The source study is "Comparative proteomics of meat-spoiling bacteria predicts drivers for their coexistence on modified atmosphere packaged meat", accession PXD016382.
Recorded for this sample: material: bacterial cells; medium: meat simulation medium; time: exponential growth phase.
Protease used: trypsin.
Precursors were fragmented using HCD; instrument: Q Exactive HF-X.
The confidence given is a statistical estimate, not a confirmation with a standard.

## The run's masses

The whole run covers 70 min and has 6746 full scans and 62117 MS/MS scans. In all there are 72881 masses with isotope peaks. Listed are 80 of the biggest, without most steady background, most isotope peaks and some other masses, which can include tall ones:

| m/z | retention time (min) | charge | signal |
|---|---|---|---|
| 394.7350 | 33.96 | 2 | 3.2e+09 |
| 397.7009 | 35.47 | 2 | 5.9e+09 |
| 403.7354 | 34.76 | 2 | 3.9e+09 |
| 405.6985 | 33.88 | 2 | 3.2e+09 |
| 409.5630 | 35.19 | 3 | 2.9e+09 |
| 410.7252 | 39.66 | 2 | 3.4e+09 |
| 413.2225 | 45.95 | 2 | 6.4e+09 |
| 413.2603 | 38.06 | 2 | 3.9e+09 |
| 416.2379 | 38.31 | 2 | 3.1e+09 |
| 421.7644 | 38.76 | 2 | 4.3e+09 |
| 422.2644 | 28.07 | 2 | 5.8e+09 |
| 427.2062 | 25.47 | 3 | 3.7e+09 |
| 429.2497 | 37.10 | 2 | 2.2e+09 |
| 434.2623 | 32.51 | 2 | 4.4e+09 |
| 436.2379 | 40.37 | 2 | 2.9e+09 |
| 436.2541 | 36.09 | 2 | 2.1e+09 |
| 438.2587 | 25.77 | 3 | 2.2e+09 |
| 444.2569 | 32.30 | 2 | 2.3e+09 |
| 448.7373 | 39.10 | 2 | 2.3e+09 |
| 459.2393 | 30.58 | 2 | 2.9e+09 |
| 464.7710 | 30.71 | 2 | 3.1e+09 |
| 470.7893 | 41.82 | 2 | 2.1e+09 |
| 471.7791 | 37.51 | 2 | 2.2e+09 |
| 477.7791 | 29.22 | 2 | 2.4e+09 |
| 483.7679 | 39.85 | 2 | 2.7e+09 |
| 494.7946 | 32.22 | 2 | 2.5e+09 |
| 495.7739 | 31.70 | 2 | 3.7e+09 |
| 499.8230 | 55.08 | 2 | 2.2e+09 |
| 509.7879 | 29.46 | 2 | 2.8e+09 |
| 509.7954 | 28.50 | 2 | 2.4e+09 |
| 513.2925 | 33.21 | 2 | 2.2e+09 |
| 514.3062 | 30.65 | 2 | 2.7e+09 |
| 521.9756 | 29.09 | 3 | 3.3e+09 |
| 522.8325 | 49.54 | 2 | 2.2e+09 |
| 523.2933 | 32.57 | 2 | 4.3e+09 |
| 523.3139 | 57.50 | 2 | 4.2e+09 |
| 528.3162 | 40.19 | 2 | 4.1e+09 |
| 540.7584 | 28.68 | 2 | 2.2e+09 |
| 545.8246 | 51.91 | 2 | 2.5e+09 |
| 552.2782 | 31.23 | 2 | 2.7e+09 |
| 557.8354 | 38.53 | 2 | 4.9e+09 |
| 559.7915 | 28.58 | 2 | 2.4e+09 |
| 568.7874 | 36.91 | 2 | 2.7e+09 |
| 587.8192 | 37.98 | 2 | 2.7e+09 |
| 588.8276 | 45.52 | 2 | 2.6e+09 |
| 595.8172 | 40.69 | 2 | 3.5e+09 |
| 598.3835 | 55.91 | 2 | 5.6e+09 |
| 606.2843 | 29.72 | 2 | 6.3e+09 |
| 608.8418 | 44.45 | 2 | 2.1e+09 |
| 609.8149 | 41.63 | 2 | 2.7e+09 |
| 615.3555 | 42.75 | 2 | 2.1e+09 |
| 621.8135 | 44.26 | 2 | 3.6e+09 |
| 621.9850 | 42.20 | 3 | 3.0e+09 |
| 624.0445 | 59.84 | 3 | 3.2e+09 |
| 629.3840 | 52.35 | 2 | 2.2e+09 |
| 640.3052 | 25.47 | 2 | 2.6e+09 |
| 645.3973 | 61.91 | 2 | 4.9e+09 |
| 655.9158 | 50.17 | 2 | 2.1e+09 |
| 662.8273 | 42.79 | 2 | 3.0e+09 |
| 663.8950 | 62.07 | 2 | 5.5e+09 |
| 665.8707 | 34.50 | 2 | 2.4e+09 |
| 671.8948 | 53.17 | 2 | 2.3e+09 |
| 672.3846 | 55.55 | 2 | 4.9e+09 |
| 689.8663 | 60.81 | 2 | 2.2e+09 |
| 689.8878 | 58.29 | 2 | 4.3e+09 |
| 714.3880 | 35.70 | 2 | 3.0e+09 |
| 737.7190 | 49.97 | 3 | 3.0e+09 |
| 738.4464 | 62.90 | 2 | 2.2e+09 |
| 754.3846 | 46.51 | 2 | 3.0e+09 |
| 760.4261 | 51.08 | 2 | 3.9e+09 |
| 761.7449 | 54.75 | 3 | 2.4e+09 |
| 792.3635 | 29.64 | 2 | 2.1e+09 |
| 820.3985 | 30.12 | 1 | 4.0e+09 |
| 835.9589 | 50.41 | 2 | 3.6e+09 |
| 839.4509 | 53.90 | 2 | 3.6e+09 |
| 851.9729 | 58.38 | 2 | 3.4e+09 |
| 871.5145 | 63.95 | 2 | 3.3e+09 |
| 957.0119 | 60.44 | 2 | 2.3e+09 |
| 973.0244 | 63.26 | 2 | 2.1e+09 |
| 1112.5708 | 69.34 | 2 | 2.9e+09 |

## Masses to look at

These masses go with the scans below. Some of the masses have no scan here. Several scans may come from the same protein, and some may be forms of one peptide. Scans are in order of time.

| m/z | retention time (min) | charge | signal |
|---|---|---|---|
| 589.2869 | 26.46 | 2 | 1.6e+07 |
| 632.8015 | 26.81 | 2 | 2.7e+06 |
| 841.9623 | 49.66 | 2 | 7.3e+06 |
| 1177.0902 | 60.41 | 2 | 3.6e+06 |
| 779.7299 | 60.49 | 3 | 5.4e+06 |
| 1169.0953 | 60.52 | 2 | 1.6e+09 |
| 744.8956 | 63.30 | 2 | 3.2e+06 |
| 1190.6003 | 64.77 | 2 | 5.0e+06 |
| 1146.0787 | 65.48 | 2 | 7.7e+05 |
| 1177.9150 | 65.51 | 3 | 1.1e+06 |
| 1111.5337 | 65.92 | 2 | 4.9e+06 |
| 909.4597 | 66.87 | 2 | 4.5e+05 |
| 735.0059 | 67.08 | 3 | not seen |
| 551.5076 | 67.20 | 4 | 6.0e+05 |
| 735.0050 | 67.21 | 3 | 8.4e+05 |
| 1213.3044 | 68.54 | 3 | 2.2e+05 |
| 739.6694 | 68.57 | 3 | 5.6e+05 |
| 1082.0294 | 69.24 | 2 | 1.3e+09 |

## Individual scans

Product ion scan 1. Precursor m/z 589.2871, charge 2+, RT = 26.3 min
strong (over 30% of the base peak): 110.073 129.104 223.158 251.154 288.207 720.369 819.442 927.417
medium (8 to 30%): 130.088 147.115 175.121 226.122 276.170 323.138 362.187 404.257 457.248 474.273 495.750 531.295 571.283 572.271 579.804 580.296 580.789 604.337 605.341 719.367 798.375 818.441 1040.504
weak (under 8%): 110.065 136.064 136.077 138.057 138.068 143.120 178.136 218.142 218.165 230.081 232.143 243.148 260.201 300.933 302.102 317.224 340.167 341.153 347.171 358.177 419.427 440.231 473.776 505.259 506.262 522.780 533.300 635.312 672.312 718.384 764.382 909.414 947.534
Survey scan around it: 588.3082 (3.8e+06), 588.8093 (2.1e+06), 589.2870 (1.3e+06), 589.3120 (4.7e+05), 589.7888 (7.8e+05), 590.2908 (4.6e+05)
Rank 1: HIEYETETR, very strong
From: Elongation factor Tu (tuf, A0A2R7ZTT3)
Peaks accounted for:
  175.121 y1
  276.170 y2
  506.262 y4
  635.312 y5
  798.375 y6
  927.417 y7
  1040.504 y8
  251.154 b2
  672.312 b5
  909.414 y7-H2O
  362.187 b3-H2O
  223.158 a2
  110.073 imm. H
  136.077 imm. Y

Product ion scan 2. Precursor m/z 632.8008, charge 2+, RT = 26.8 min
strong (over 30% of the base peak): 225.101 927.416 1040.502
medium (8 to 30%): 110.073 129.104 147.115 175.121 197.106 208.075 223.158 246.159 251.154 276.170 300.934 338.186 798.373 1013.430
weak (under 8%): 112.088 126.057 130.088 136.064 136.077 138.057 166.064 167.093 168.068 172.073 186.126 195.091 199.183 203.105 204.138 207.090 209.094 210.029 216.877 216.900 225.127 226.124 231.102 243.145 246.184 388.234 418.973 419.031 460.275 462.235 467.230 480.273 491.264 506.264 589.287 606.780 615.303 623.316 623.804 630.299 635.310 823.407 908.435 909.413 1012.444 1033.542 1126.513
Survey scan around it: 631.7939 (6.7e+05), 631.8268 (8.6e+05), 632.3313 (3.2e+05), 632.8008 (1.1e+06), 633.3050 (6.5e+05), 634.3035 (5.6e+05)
Against scan 1, the neutral mass is about 87.03 Da heavier. Shared peaks include scan 1's y1, y2, y4, y5, y6, y7 and y8. Moved by the same mass: scan 1's b2 to 338.186 (b3 here).
Rank 1: SHIEYETETR, very strong
From: Elongation factor Tu (tuf, A0A2R7ZTT3)
Peaks accounted for:
  175.121 y1
  276.170 y2
  506.264 y4
  635.310 y5
  798.373 y6
  927.416 y7
  1040.502 y8
  589.287 y9 2+
  225.101 b2
  338.186 b3
  467.230 b4
  630.299 b5
  909.413 y7-H2O
  207.090 b2-H2O
  197.106 a2
  203.105 int(ET-CO)
  223.158 int(HI-CO)
  231.102 int(ET)
  251.154 int(HI)
  110.073 imm. H
  112.088 imm. R-NH3
  136.077 imm. Y

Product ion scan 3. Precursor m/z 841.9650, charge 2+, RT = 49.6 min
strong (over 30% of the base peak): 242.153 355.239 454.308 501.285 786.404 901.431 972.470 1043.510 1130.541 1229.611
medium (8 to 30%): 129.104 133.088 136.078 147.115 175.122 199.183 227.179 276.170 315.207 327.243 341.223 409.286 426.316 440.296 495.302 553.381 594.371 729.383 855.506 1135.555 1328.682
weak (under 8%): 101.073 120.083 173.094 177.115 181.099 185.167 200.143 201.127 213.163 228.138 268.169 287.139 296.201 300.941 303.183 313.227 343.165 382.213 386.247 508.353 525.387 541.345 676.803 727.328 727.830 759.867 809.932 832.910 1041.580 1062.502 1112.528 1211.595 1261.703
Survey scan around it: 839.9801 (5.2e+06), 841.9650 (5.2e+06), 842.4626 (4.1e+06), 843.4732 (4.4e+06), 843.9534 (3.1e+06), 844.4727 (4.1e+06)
Rank 1: GAILVVSAADGPMPQTR, very strong
From: Elongation factor Tu (tuf, A0A2R7ZTT3)
Peaks accounted for:
  175.122 y1
  276.170 y2
  501.285 y4
  729.383 y6
  786.404 y7
  901.431 y8
  972.470 y9
  1043.510 y10
  1130.541 y11
  1229.611 y12
  1328.682 y13
  242.153 b3
  355.239 b4
  454.308 b5
  553.381 b6
  1112.528 y11-H2O
  1211.595 y12-H2O
  101.073 a2
  327.243 a4
  426.316 a5
  525.387 a6
  185.167 int(LV-CO)
  199.183 int(IL-CO)
  213.163 int(LV)
  227.179 int(IL)

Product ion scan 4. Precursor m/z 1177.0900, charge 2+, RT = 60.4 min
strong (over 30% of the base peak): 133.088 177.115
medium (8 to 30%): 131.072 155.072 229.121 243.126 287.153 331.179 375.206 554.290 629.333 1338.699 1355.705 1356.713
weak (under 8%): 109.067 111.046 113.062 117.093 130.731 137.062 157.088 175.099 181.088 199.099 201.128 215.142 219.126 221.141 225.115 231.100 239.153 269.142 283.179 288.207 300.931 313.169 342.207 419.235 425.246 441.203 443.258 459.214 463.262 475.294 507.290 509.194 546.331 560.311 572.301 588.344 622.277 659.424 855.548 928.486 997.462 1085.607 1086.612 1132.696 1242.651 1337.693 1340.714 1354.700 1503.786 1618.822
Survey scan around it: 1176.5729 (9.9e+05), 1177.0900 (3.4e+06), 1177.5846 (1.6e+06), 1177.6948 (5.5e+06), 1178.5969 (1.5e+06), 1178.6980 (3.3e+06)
Rank 1: DLLTEYDFP(+15.99)GDDTPVIAGSALK, very weak
From: Elongation factor Tu (tuf, A0A2R7ZTT3), if the peptide is right
Peaks accounted for:
  475.294 y5
  546.331 y6
  659.424 y7
  855.548 y9
  1356.713 y14
  1503.786 y15
  1618.822 y16
  229.121 b2
  342.207 b3
  443.258 b4
  572.301 b5
  997.462 b8
  1338.699 y14-H2O
  425.246 b4-H2O
  554.290 b5-H2O
  201.128 a2

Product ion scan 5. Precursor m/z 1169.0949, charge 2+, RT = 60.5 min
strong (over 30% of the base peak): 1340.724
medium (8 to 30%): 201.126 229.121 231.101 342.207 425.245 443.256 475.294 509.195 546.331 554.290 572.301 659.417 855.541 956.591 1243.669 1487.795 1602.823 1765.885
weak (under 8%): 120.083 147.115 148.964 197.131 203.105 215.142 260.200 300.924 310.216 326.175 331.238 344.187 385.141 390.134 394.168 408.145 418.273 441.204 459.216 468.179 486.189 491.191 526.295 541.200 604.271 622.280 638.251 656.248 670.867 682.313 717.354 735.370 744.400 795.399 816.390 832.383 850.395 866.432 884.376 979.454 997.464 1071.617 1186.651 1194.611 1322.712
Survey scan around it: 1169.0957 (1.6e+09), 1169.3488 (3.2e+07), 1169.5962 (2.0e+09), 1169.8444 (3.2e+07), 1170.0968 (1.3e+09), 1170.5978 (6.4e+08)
Rank 1: DLLTEYDFPGDDTPVIAGSALK, very strong
From: Elongation factor Tu (tuf, A0A2R7ZTT3)
Peaks accounted for:
  147.115 y1
  260.200 y2
  331.238 y3
  418.273 y4
  475.294 y5
  546.331 y6
  659.417 y7
  855.541 y9
  956.591 y10
  1071.617 y11
  1186.651 y12
  1243.669 y13
  1340.724 y14
  670.867 y14 2+
  1487.795 y15
  744.400 y15 2+
  1602.823 y16
  1765.885 y17
  229.121 b2
  342.207 b3
  443.256 b4
  572.301 b5
  735.370 b6
  850.395 b7
  997.464 b8
  1322.712 y14-H2O
  425.245 b4-H2O
  554.290 b5-H2O
  717.354 b6-H2O
  832.383 b7-H2O
  979.454 b8-H2O
  201.126 a2
  197.131 int(PV)
  203.105 int(TE-CO)
  215.142 int(LT)
  231.101 int(TE)
  310.216 int(PVI)
  326.175 int(LTE-H2O)
  344.187 int(LTE)
  385.141 int(PGDD)
  390.134 int(EYD-H2O)
  394.168 int(TEY)
  408.145 int(EYD)
  486.189 int(PGDDT)
  509.195 int(TEYD)
  120.083 imm. F

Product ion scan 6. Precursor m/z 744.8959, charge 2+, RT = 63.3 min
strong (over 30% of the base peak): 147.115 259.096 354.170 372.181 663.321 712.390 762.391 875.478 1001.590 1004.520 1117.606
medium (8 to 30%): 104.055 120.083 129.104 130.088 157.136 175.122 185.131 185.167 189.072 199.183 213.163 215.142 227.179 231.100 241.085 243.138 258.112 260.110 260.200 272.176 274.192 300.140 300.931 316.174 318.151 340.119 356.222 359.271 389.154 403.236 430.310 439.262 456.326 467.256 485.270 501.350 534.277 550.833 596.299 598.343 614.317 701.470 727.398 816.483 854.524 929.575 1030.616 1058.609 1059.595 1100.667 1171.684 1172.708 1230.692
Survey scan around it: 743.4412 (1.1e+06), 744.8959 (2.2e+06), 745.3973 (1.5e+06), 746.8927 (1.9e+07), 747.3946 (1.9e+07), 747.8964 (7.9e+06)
Rank 1: EELIELVEMEVR, weak; EELLELVEMEVR, weak
The I/L forms fit the peaks equally well.
From: Elongation factor Tu (tuf, A0A2R7ZTT3)
Peaks accounted for, taking the likeliest candidate:
  175.122 y1
  274.192 y2
  403.236 y3
  534.277 y4
  663.321 y5
  762.391 y6
  875.478 y7
  1004.520 y8
  1117.606 y9
  1230.692 y10
  259.096 b2
  372.181 b3
  485.270 b4
  614.317 b5
  727.398 b6
  241.085 b2-H2O
  354.170 b3-H2O
  467.256 b4-H2O
  596.299 b5-H2O
  231.100 a2
  185.167 int(LV-CO)
  199.183 int(LI-CO)
  213.163 int(LV)
  215.142 int(EL-CO)
  227.179 int(LI)
  243.138 int(EL)
  356.222 int(ELI)
  104.055 imm. M

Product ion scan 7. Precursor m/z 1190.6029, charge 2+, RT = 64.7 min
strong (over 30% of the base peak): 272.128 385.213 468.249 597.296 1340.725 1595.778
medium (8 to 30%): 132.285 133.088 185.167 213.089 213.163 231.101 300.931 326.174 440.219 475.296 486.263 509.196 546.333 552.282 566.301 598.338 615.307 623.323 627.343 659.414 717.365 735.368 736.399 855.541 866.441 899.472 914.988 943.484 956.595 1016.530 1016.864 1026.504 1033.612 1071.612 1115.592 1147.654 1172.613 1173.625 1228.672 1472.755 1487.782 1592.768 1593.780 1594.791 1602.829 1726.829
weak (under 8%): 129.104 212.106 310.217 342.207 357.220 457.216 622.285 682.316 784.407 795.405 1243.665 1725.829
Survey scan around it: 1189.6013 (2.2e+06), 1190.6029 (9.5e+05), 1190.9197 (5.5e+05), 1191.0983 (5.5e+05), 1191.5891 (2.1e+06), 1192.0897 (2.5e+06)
Compared with scan 5, the neutral mass is about 43.02 Da heavier. Shared peaks include scan 5's y7, y9, y10, y11, y13, y14, y15 and y16. Moved by the same mass: scan 5's b3 to 385.213, b4 to 486.263, b5 to 615.307.
Rank 1: (+43.01)-DLLTEYDFPGDDTPVIAGSALK, strong
From: Elongation factor Tu (tuf, A0A2R7ZTT3)
Peaks accounted for:
  475.296 y5
  546.333 y6
  659.414 y7
  855.541 y9
  956.595 y10
  1071.612 y11
  1243.665 y13
  1340.725 y14
  1487.782 y15
  1602.829 y16
  272.128 b2
  385.213 b3
  486.263 b4
  615.307 b5
  129.104 y1-H2O
  468.249 b4-H2O
  597.296 b5-H2O
  357.220 a3
  185.167 int(VI-CO)
  213.089 int(TE-H2O)
  213.163 int(VI)
  231.101 int(TE)
  310.217 int(PVI)
  509.196 int(TEYD)

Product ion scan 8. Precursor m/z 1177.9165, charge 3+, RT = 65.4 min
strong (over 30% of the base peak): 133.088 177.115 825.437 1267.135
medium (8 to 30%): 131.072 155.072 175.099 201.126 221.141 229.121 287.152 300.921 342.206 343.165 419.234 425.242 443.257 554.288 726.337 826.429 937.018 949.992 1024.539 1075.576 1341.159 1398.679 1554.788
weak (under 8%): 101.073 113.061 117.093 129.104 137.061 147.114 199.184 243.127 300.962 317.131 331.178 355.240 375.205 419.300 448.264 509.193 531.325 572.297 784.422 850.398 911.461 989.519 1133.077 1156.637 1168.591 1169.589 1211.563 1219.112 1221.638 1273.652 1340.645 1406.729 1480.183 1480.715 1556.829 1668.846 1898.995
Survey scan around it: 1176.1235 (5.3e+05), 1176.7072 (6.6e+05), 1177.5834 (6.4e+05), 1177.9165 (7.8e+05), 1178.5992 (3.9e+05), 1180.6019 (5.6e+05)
Rank 1: DLLTEYDFPGDDTPVIAGSALKALEGDASYEEK as its M+2 isotope, strong
From: Elongation factor Tu (tuf, A0A2R7ZTT3)
Peaks accounted for:
  147.114 y1
  726.337 y6
  1211.563 y11
  1024.539 y20 2+
  1267.135 y25 2+
  1340.645 y26 2+
  229.121 b2
  342.206 b3
  443.257 b4
  572.297 b5
  850.398 b7
  129.104 y1-H2O
  425.242 b4-H2O
  554.288 b5-H2O
  201.126 a2
  509.193 int(TEYD)

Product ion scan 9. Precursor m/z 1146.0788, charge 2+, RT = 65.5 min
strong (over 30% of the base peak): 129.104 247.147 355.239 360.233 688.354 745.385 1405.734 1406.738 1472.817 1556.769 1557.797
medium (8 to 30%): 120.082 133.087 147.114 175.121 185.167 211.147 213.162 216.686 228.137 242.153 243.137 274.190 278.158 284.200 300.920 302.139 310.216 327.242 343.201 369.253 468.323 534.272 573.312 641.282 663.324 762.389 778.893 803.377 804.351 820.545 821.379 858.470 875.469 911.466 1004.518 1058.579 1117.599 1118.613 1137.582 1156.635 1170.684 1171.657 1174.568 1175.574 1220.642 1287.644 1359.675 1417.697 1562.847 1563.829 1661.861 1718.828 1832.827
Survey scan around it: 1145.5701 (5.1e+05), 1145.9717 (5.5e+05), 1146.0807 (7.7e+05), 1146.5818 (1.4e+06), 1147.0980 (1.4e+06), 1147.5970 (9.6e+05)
Rank 1: KVDMVDDEELLELVEMEVR, very strong
From: Elongation factor Tu (tuf, A0A2R7ZTT3)
Peaks accounted for:
  175.121 y1
  274.190 y2
  534.272 y4
  663.324 y5
  762.389 y6
  875.469 y7
  1004.518 y8
  1117.599 y9
  1718.828 y14
  343.201 b3
  573.312 b5
  803.377 b7
  1287.644 b11
  211.147 b2-NH3

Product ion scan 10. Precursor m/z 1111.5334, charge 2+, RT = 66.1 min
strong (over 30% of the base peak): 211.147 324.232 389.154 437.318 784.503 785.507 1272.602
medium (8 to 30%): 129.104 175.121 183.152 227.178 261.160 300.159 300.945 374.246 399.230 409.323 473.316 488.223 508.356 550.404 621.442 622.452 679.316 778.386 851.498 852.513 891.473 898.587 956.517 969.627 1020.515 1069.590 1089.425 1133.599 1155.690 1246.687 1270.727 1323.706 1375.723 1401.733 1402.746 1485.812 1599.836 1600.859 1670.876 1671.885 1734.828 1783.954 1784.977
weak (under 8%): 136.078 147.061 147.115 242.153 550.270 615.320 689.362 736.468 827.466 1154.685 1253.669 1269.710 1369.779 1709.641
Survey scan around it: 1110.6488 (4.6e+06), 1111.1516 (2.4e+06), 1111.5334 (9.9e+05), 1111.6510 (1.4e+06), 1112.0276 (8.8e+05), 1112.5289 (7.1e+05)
Rank 1: (+43.01)-VDMVDDEELLELVEM(+15.99)EVR, strong
From: Elongation factor Tu (tuf, A0A2R7ZTT3)
Peaks accounted for:
  175.121 y1
  550.270 y4
  679.316 y5
  778.386 y6
  891.473 y7
  1020.515 y8
  1133.599 y9
  1246.687 y10
  1375.723 y11
  1734.828 y14
  389.154 b3
  488.223 b4
  615.320 y5-CH4SO
  827.466 y7-CH4SO
  956.517 y8-CH4SO

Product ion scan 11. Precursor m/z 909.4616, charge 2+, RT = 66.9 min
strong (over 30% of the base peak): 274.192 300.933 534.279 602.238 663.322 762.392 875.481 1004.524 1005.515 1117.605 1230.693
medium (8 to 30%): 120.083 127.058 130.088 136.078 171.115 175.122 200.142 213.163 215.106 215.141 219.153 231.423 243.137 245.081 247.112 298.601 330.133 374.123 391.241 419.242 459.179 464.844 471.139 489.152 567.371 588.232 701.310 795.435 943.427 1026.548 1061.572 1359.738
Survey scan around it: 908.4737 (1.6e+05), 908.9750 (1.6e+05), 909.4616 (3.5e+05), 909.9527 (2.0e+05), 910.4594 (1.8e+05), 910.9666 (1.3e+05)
Rank 1: VDDEELIELVEMEVR, weak; VDDEELLELVEMEVR, weak
The I/L forms fit the peaks equally well.
From: Elongation factor Tu (tuf, A0A2R7ZTT3)
Peaks accounted for, taking the likeliest candidate:
  175.122 y1
  274.192 y2
  534.279 y4
  663.322 y5
  762.392 y6
  875.481 y7
  1004.524 y8
  1117.605 y9
  1230.693 y10
  1359.738 y11
  215.106 b2
  330.133 b3
  459.179 b4
  701.310 b6
  213.163 int(LV)
  215.141 int(EL-CO)
  243.137 int(EL)
  245.081 int(DE)
  374.123 int(DEE)
  489.152 int(DDEE)

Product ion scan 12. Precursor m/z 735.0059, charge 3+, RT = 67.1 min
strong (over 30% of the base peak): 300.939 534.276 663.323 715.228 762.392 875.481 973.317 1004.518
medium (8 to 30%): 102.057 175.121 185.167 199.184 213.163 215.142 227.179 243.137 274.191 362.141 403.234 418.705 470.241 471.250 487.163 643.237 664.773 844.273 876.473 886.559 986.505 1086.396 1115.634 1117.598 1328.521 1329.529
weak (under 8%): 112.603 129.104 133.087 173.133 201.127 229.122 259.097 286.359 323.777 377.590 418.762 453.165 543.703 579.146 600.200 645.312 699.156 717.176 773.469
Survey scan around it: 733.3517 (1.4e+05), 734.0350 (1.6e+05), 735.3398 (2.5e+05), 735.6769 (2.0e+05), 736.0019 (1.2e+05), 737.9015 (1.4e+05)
Relative to scan 9, the neutral mass is about 88.15 Da lighter. The peaks in common include that scan's y1, y2, y4, y5, y6, y7, y8 and y9. Shifted by that mass: that scan's b7 to 715.228 (b6 here).
Rank 1: VDM(+15.99)VDDEELLELVEMEVR, carrying an aluminium ion in place of three protons (+23.958 Da) at an undetermined site, strong
From: Elongation factor Tu (tuf, A0A2R7ZTT3)
Peaks accounted for:
  175.121 y1
  274.191 y2
  403.234 y3
  534.276 y4
  663.323 y5
  762.392 y6
  875.481 y7
  1004.518 y8
  1117.598 y9
  362.141 b3
  600.200 b5
  715.228 b6
  844.273 b7
  973.317 b8
  1086.396 b9
  1328.521 b11
  645.312 y5-H2O
  986.505 y8-H2O
  185.167 int(LV-CO)
  199.184 int(LL-CO)
  201.127 int(VE-CO)
  213.163 int(LV)
  215.142 int(EL-CO)
  227.179 int(LL)
  229.122 int(VE)
  243.137 int(EL)
  259.097 int(EE)
  471.250 int(ELVE)
  102.057 imm. E
  1329.529 b11 13C

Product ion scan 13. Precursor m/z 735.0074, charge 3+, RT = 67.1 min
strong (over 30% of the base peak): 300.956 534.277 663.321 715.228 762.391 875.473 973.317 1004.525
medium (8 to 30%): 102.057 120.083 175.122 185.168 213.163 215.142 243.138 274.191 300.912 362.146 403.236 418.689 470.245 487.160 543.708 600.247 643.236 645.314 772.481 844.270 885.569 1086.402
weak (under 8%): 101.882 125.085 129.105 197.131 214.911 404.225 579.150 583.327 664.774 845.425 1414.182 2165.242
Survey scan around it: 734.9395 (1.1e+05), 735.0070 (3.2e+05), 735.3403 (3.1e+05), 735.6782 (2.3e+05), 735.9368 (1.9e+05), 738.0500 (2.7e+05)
The same precursor as scan 12 and at about the same time. A modification may sit on another residue here, which would move the fragments between the two sites. Shared peaks include scan 12's y1, y2, y3, y4, y5, y6, y7 and y8.
Rank 1: VDM(+15.99)VDDEELLELVEMEVR + an aluminium ion in place of three protons (+23.958 Da) (site open), strong
From: Elongation factor Tu (tuf, A0A2R7ZTT3)
Peaks accounted for:
  175.122 y1
  274.191 y2
  403.236 y3
  534.277 y4
  663.321 y5
  762.391 y6
  875.473 y7
  1004.525 y8
  715.228 b6
  844.270 b7
  973.317 b8
  1086.402 b9
  645.314 y5-H2O
  185.168 int(LV-CO)
  213.163 int(LV)
  215.142 int(EL-CO)
  243.138 int(EL)
  362.146 int(M(+15.99)VD)
  102.057 imm. E

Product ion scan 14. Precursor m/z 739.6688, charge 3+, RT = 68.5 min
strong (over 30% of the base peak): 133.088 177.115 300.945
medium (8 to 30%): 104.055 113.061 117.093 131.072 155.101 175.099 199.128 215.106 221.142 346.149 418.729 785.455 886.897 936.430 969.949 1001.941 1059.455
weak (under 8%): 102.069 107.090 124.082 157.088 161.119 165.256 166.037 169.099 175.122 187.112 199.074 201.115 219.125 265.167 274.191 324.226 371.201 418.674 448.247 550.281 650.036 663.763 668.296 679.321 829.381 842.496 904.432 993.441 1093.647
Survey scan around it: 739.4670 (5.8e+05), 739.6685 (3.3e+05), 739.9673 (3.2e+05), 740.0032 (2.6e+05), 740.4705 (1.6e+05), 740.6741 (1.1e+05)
Rank 1: VDMVDDEELLELVEM(+15.99)EVR plus a calcium ion in place of two protons (+37.947 Da), site not determined, weak
From: Elongation factor Tu (tuf, A0A2R7ZTT3), if the peptide is right
Peaks accounted for:
  175.122 y1
  274.191 y2
  679.321 y5
  829.381 y13 2+
  886.897 y14 2+
  936.430 y15 2+
  215.106 b2
  346.149 b3
  904.432 y15-CH4SO 2+
  993.441 y16-NH3 2+
  187.112 a2
  104.055 imm. M

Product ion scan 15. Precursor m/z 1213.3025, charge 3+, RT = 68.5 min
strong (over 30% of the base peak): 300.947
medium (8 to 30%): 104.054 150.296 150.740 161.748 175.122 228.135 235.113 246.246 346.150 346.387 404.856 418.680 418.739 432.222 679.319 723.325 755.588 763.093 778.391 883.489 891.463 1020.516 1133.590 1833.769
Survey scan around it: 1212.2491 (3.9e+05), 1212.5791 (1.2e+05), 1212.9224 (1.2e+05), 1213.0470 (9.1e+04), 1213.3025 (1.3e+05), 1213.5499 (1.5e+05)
Rank 1: QVGVDYLVVFLNKTDLVDDEELIELVEM(+15.99)EVR, weak
Peaks accounted for:
  175.122 y1
  679.319 y5
  778.391 y6
  891.463 y7
  1020.516 y8
  1133.590 y9
  228.135 b2
  104.054 imm. M

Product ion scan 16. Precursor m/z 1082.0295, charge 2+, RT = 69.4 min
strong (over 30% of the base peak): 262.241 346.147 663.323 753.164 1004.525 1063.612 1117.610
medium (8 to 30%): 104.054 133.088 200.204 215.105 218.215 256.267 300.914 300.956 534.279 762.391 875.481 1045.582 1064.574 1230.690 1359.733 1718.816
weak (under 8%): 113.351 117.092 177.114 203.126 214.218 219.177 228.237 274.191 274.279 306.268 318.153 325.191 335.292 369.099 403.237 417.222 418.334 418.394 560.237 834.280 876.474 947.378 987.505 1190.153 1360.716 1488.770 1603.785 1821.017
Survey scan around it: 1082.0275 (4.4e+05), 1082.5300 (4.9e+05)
Against scan 9, the neutral mass is about 128.10 Da lighter. Recurring here: scan 9's y2, y4, y5, y6, y7, y8, y9 and y14. Moved by the same mass: scan 9's b3 to 215.105 (b2 here).
Rank 1: VDMVDDEELLELVEMEVR, very strong
From: Elongation factor Tu (tuf, A0A2R7ZTT3)
Peaks accounted for:
  274.191 y2
  403.237 y3
  534.279 y4
  663.323 y5
  762.391 y6
  875.481 y7
  1004.525 y8
  1117.610 y9
  1230.690 y10
  1359.733 y11
  1488.770 y12
  1603.785 y13
  1718.816 y14
  215.105 b2
  346.147 b3
  560.237 b5
  987.505 y8-NH3
  318.153 a3
  104.054 imm. M

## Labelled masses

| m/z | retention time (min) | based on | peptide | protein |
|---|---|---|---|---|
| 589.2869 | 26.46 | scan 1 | HIEYETETR | tuf |
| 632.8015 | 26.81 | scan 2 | SHIEYETETR | tuf |
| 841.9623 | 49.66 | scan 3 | GAILVVSAADGPMPQTR | tuf |
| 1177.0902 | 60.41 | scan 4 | DLLTEYDFP(+15.99)GDDTPVIAGSALK (only a guess) | tuf, if the peptide is right |
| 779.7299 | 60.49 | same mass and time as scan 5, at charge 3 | DLLTEYDFPGDDTPVIAGSALK | tuf |
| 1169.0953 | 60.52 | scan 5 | DLLTEYDFPGDDTPVIAGSALK | tuf |
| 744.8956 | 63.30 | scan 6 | EELIELVEMEVR (I or L uncertain) | tuf |
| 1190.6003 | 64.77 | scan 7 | (+43.01)-DLLTEYDFPGDDTPVIAGSALK | tuf |
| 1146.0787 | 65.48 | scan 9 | KVDMVDDEELLELVEMEVR | tuf |
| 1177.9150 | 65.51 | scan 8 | DLLTEYDFPGDDTPVIAGSALKALEGDASYEEK as its M+2 isotope | tuf |
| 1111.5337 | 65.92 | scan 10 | (+43.01)-VDMVDDEELLELVEM(+15.99)EVR | tuf |
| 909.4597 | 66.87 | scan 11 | VDDEELIELVEMEVR (I or L uncertain) | tuf |
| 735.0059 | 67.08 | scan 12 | VDM(+15.99)VDDEELLELVEMEVR with an aluminium ion in place of three protons (+23.958 Da); the site is not settled | tuf |
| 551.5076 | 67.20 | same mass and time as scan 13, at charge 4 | VDM(+15.99)VDDEELLELVEMEVR + an aluminium ion in place of three protons (+23.958 Da) (site open) | tuf |
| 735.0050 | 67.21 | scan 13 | VDM(+15.99)VDDEELLELVEMEVR plus an aluminium ion in place of three protons (+23.958 Da), site not determined | tuf |
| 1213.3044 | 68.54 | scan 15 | QVGVDYLVVFLNKTDLVDDEELIELVEM(+15.99)EVR (uncertain) | - |
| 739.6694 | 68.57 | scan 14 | VDMVDDEELLELVEM(+15.99)EVR with a calcium ion in place of two protons (+37.947 Da); the site is not settled (only a guess) | tuf, if the peptide is right |
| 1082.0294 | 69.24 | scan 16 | VDMVDDEELLELVEMEVR | tuf |

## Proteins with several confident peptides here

- Scans 1, 2, 3, 5, 6, 7, 8, 9, 10, 11, 12, 13 and 16: 9 peptides of Elongation factor Tu (tuf, A0A2R7ZTT3). These scans cover residues 66-75, 101-117 and 137-188 of its 395 residues. Scans 4 and 14 may belong here too.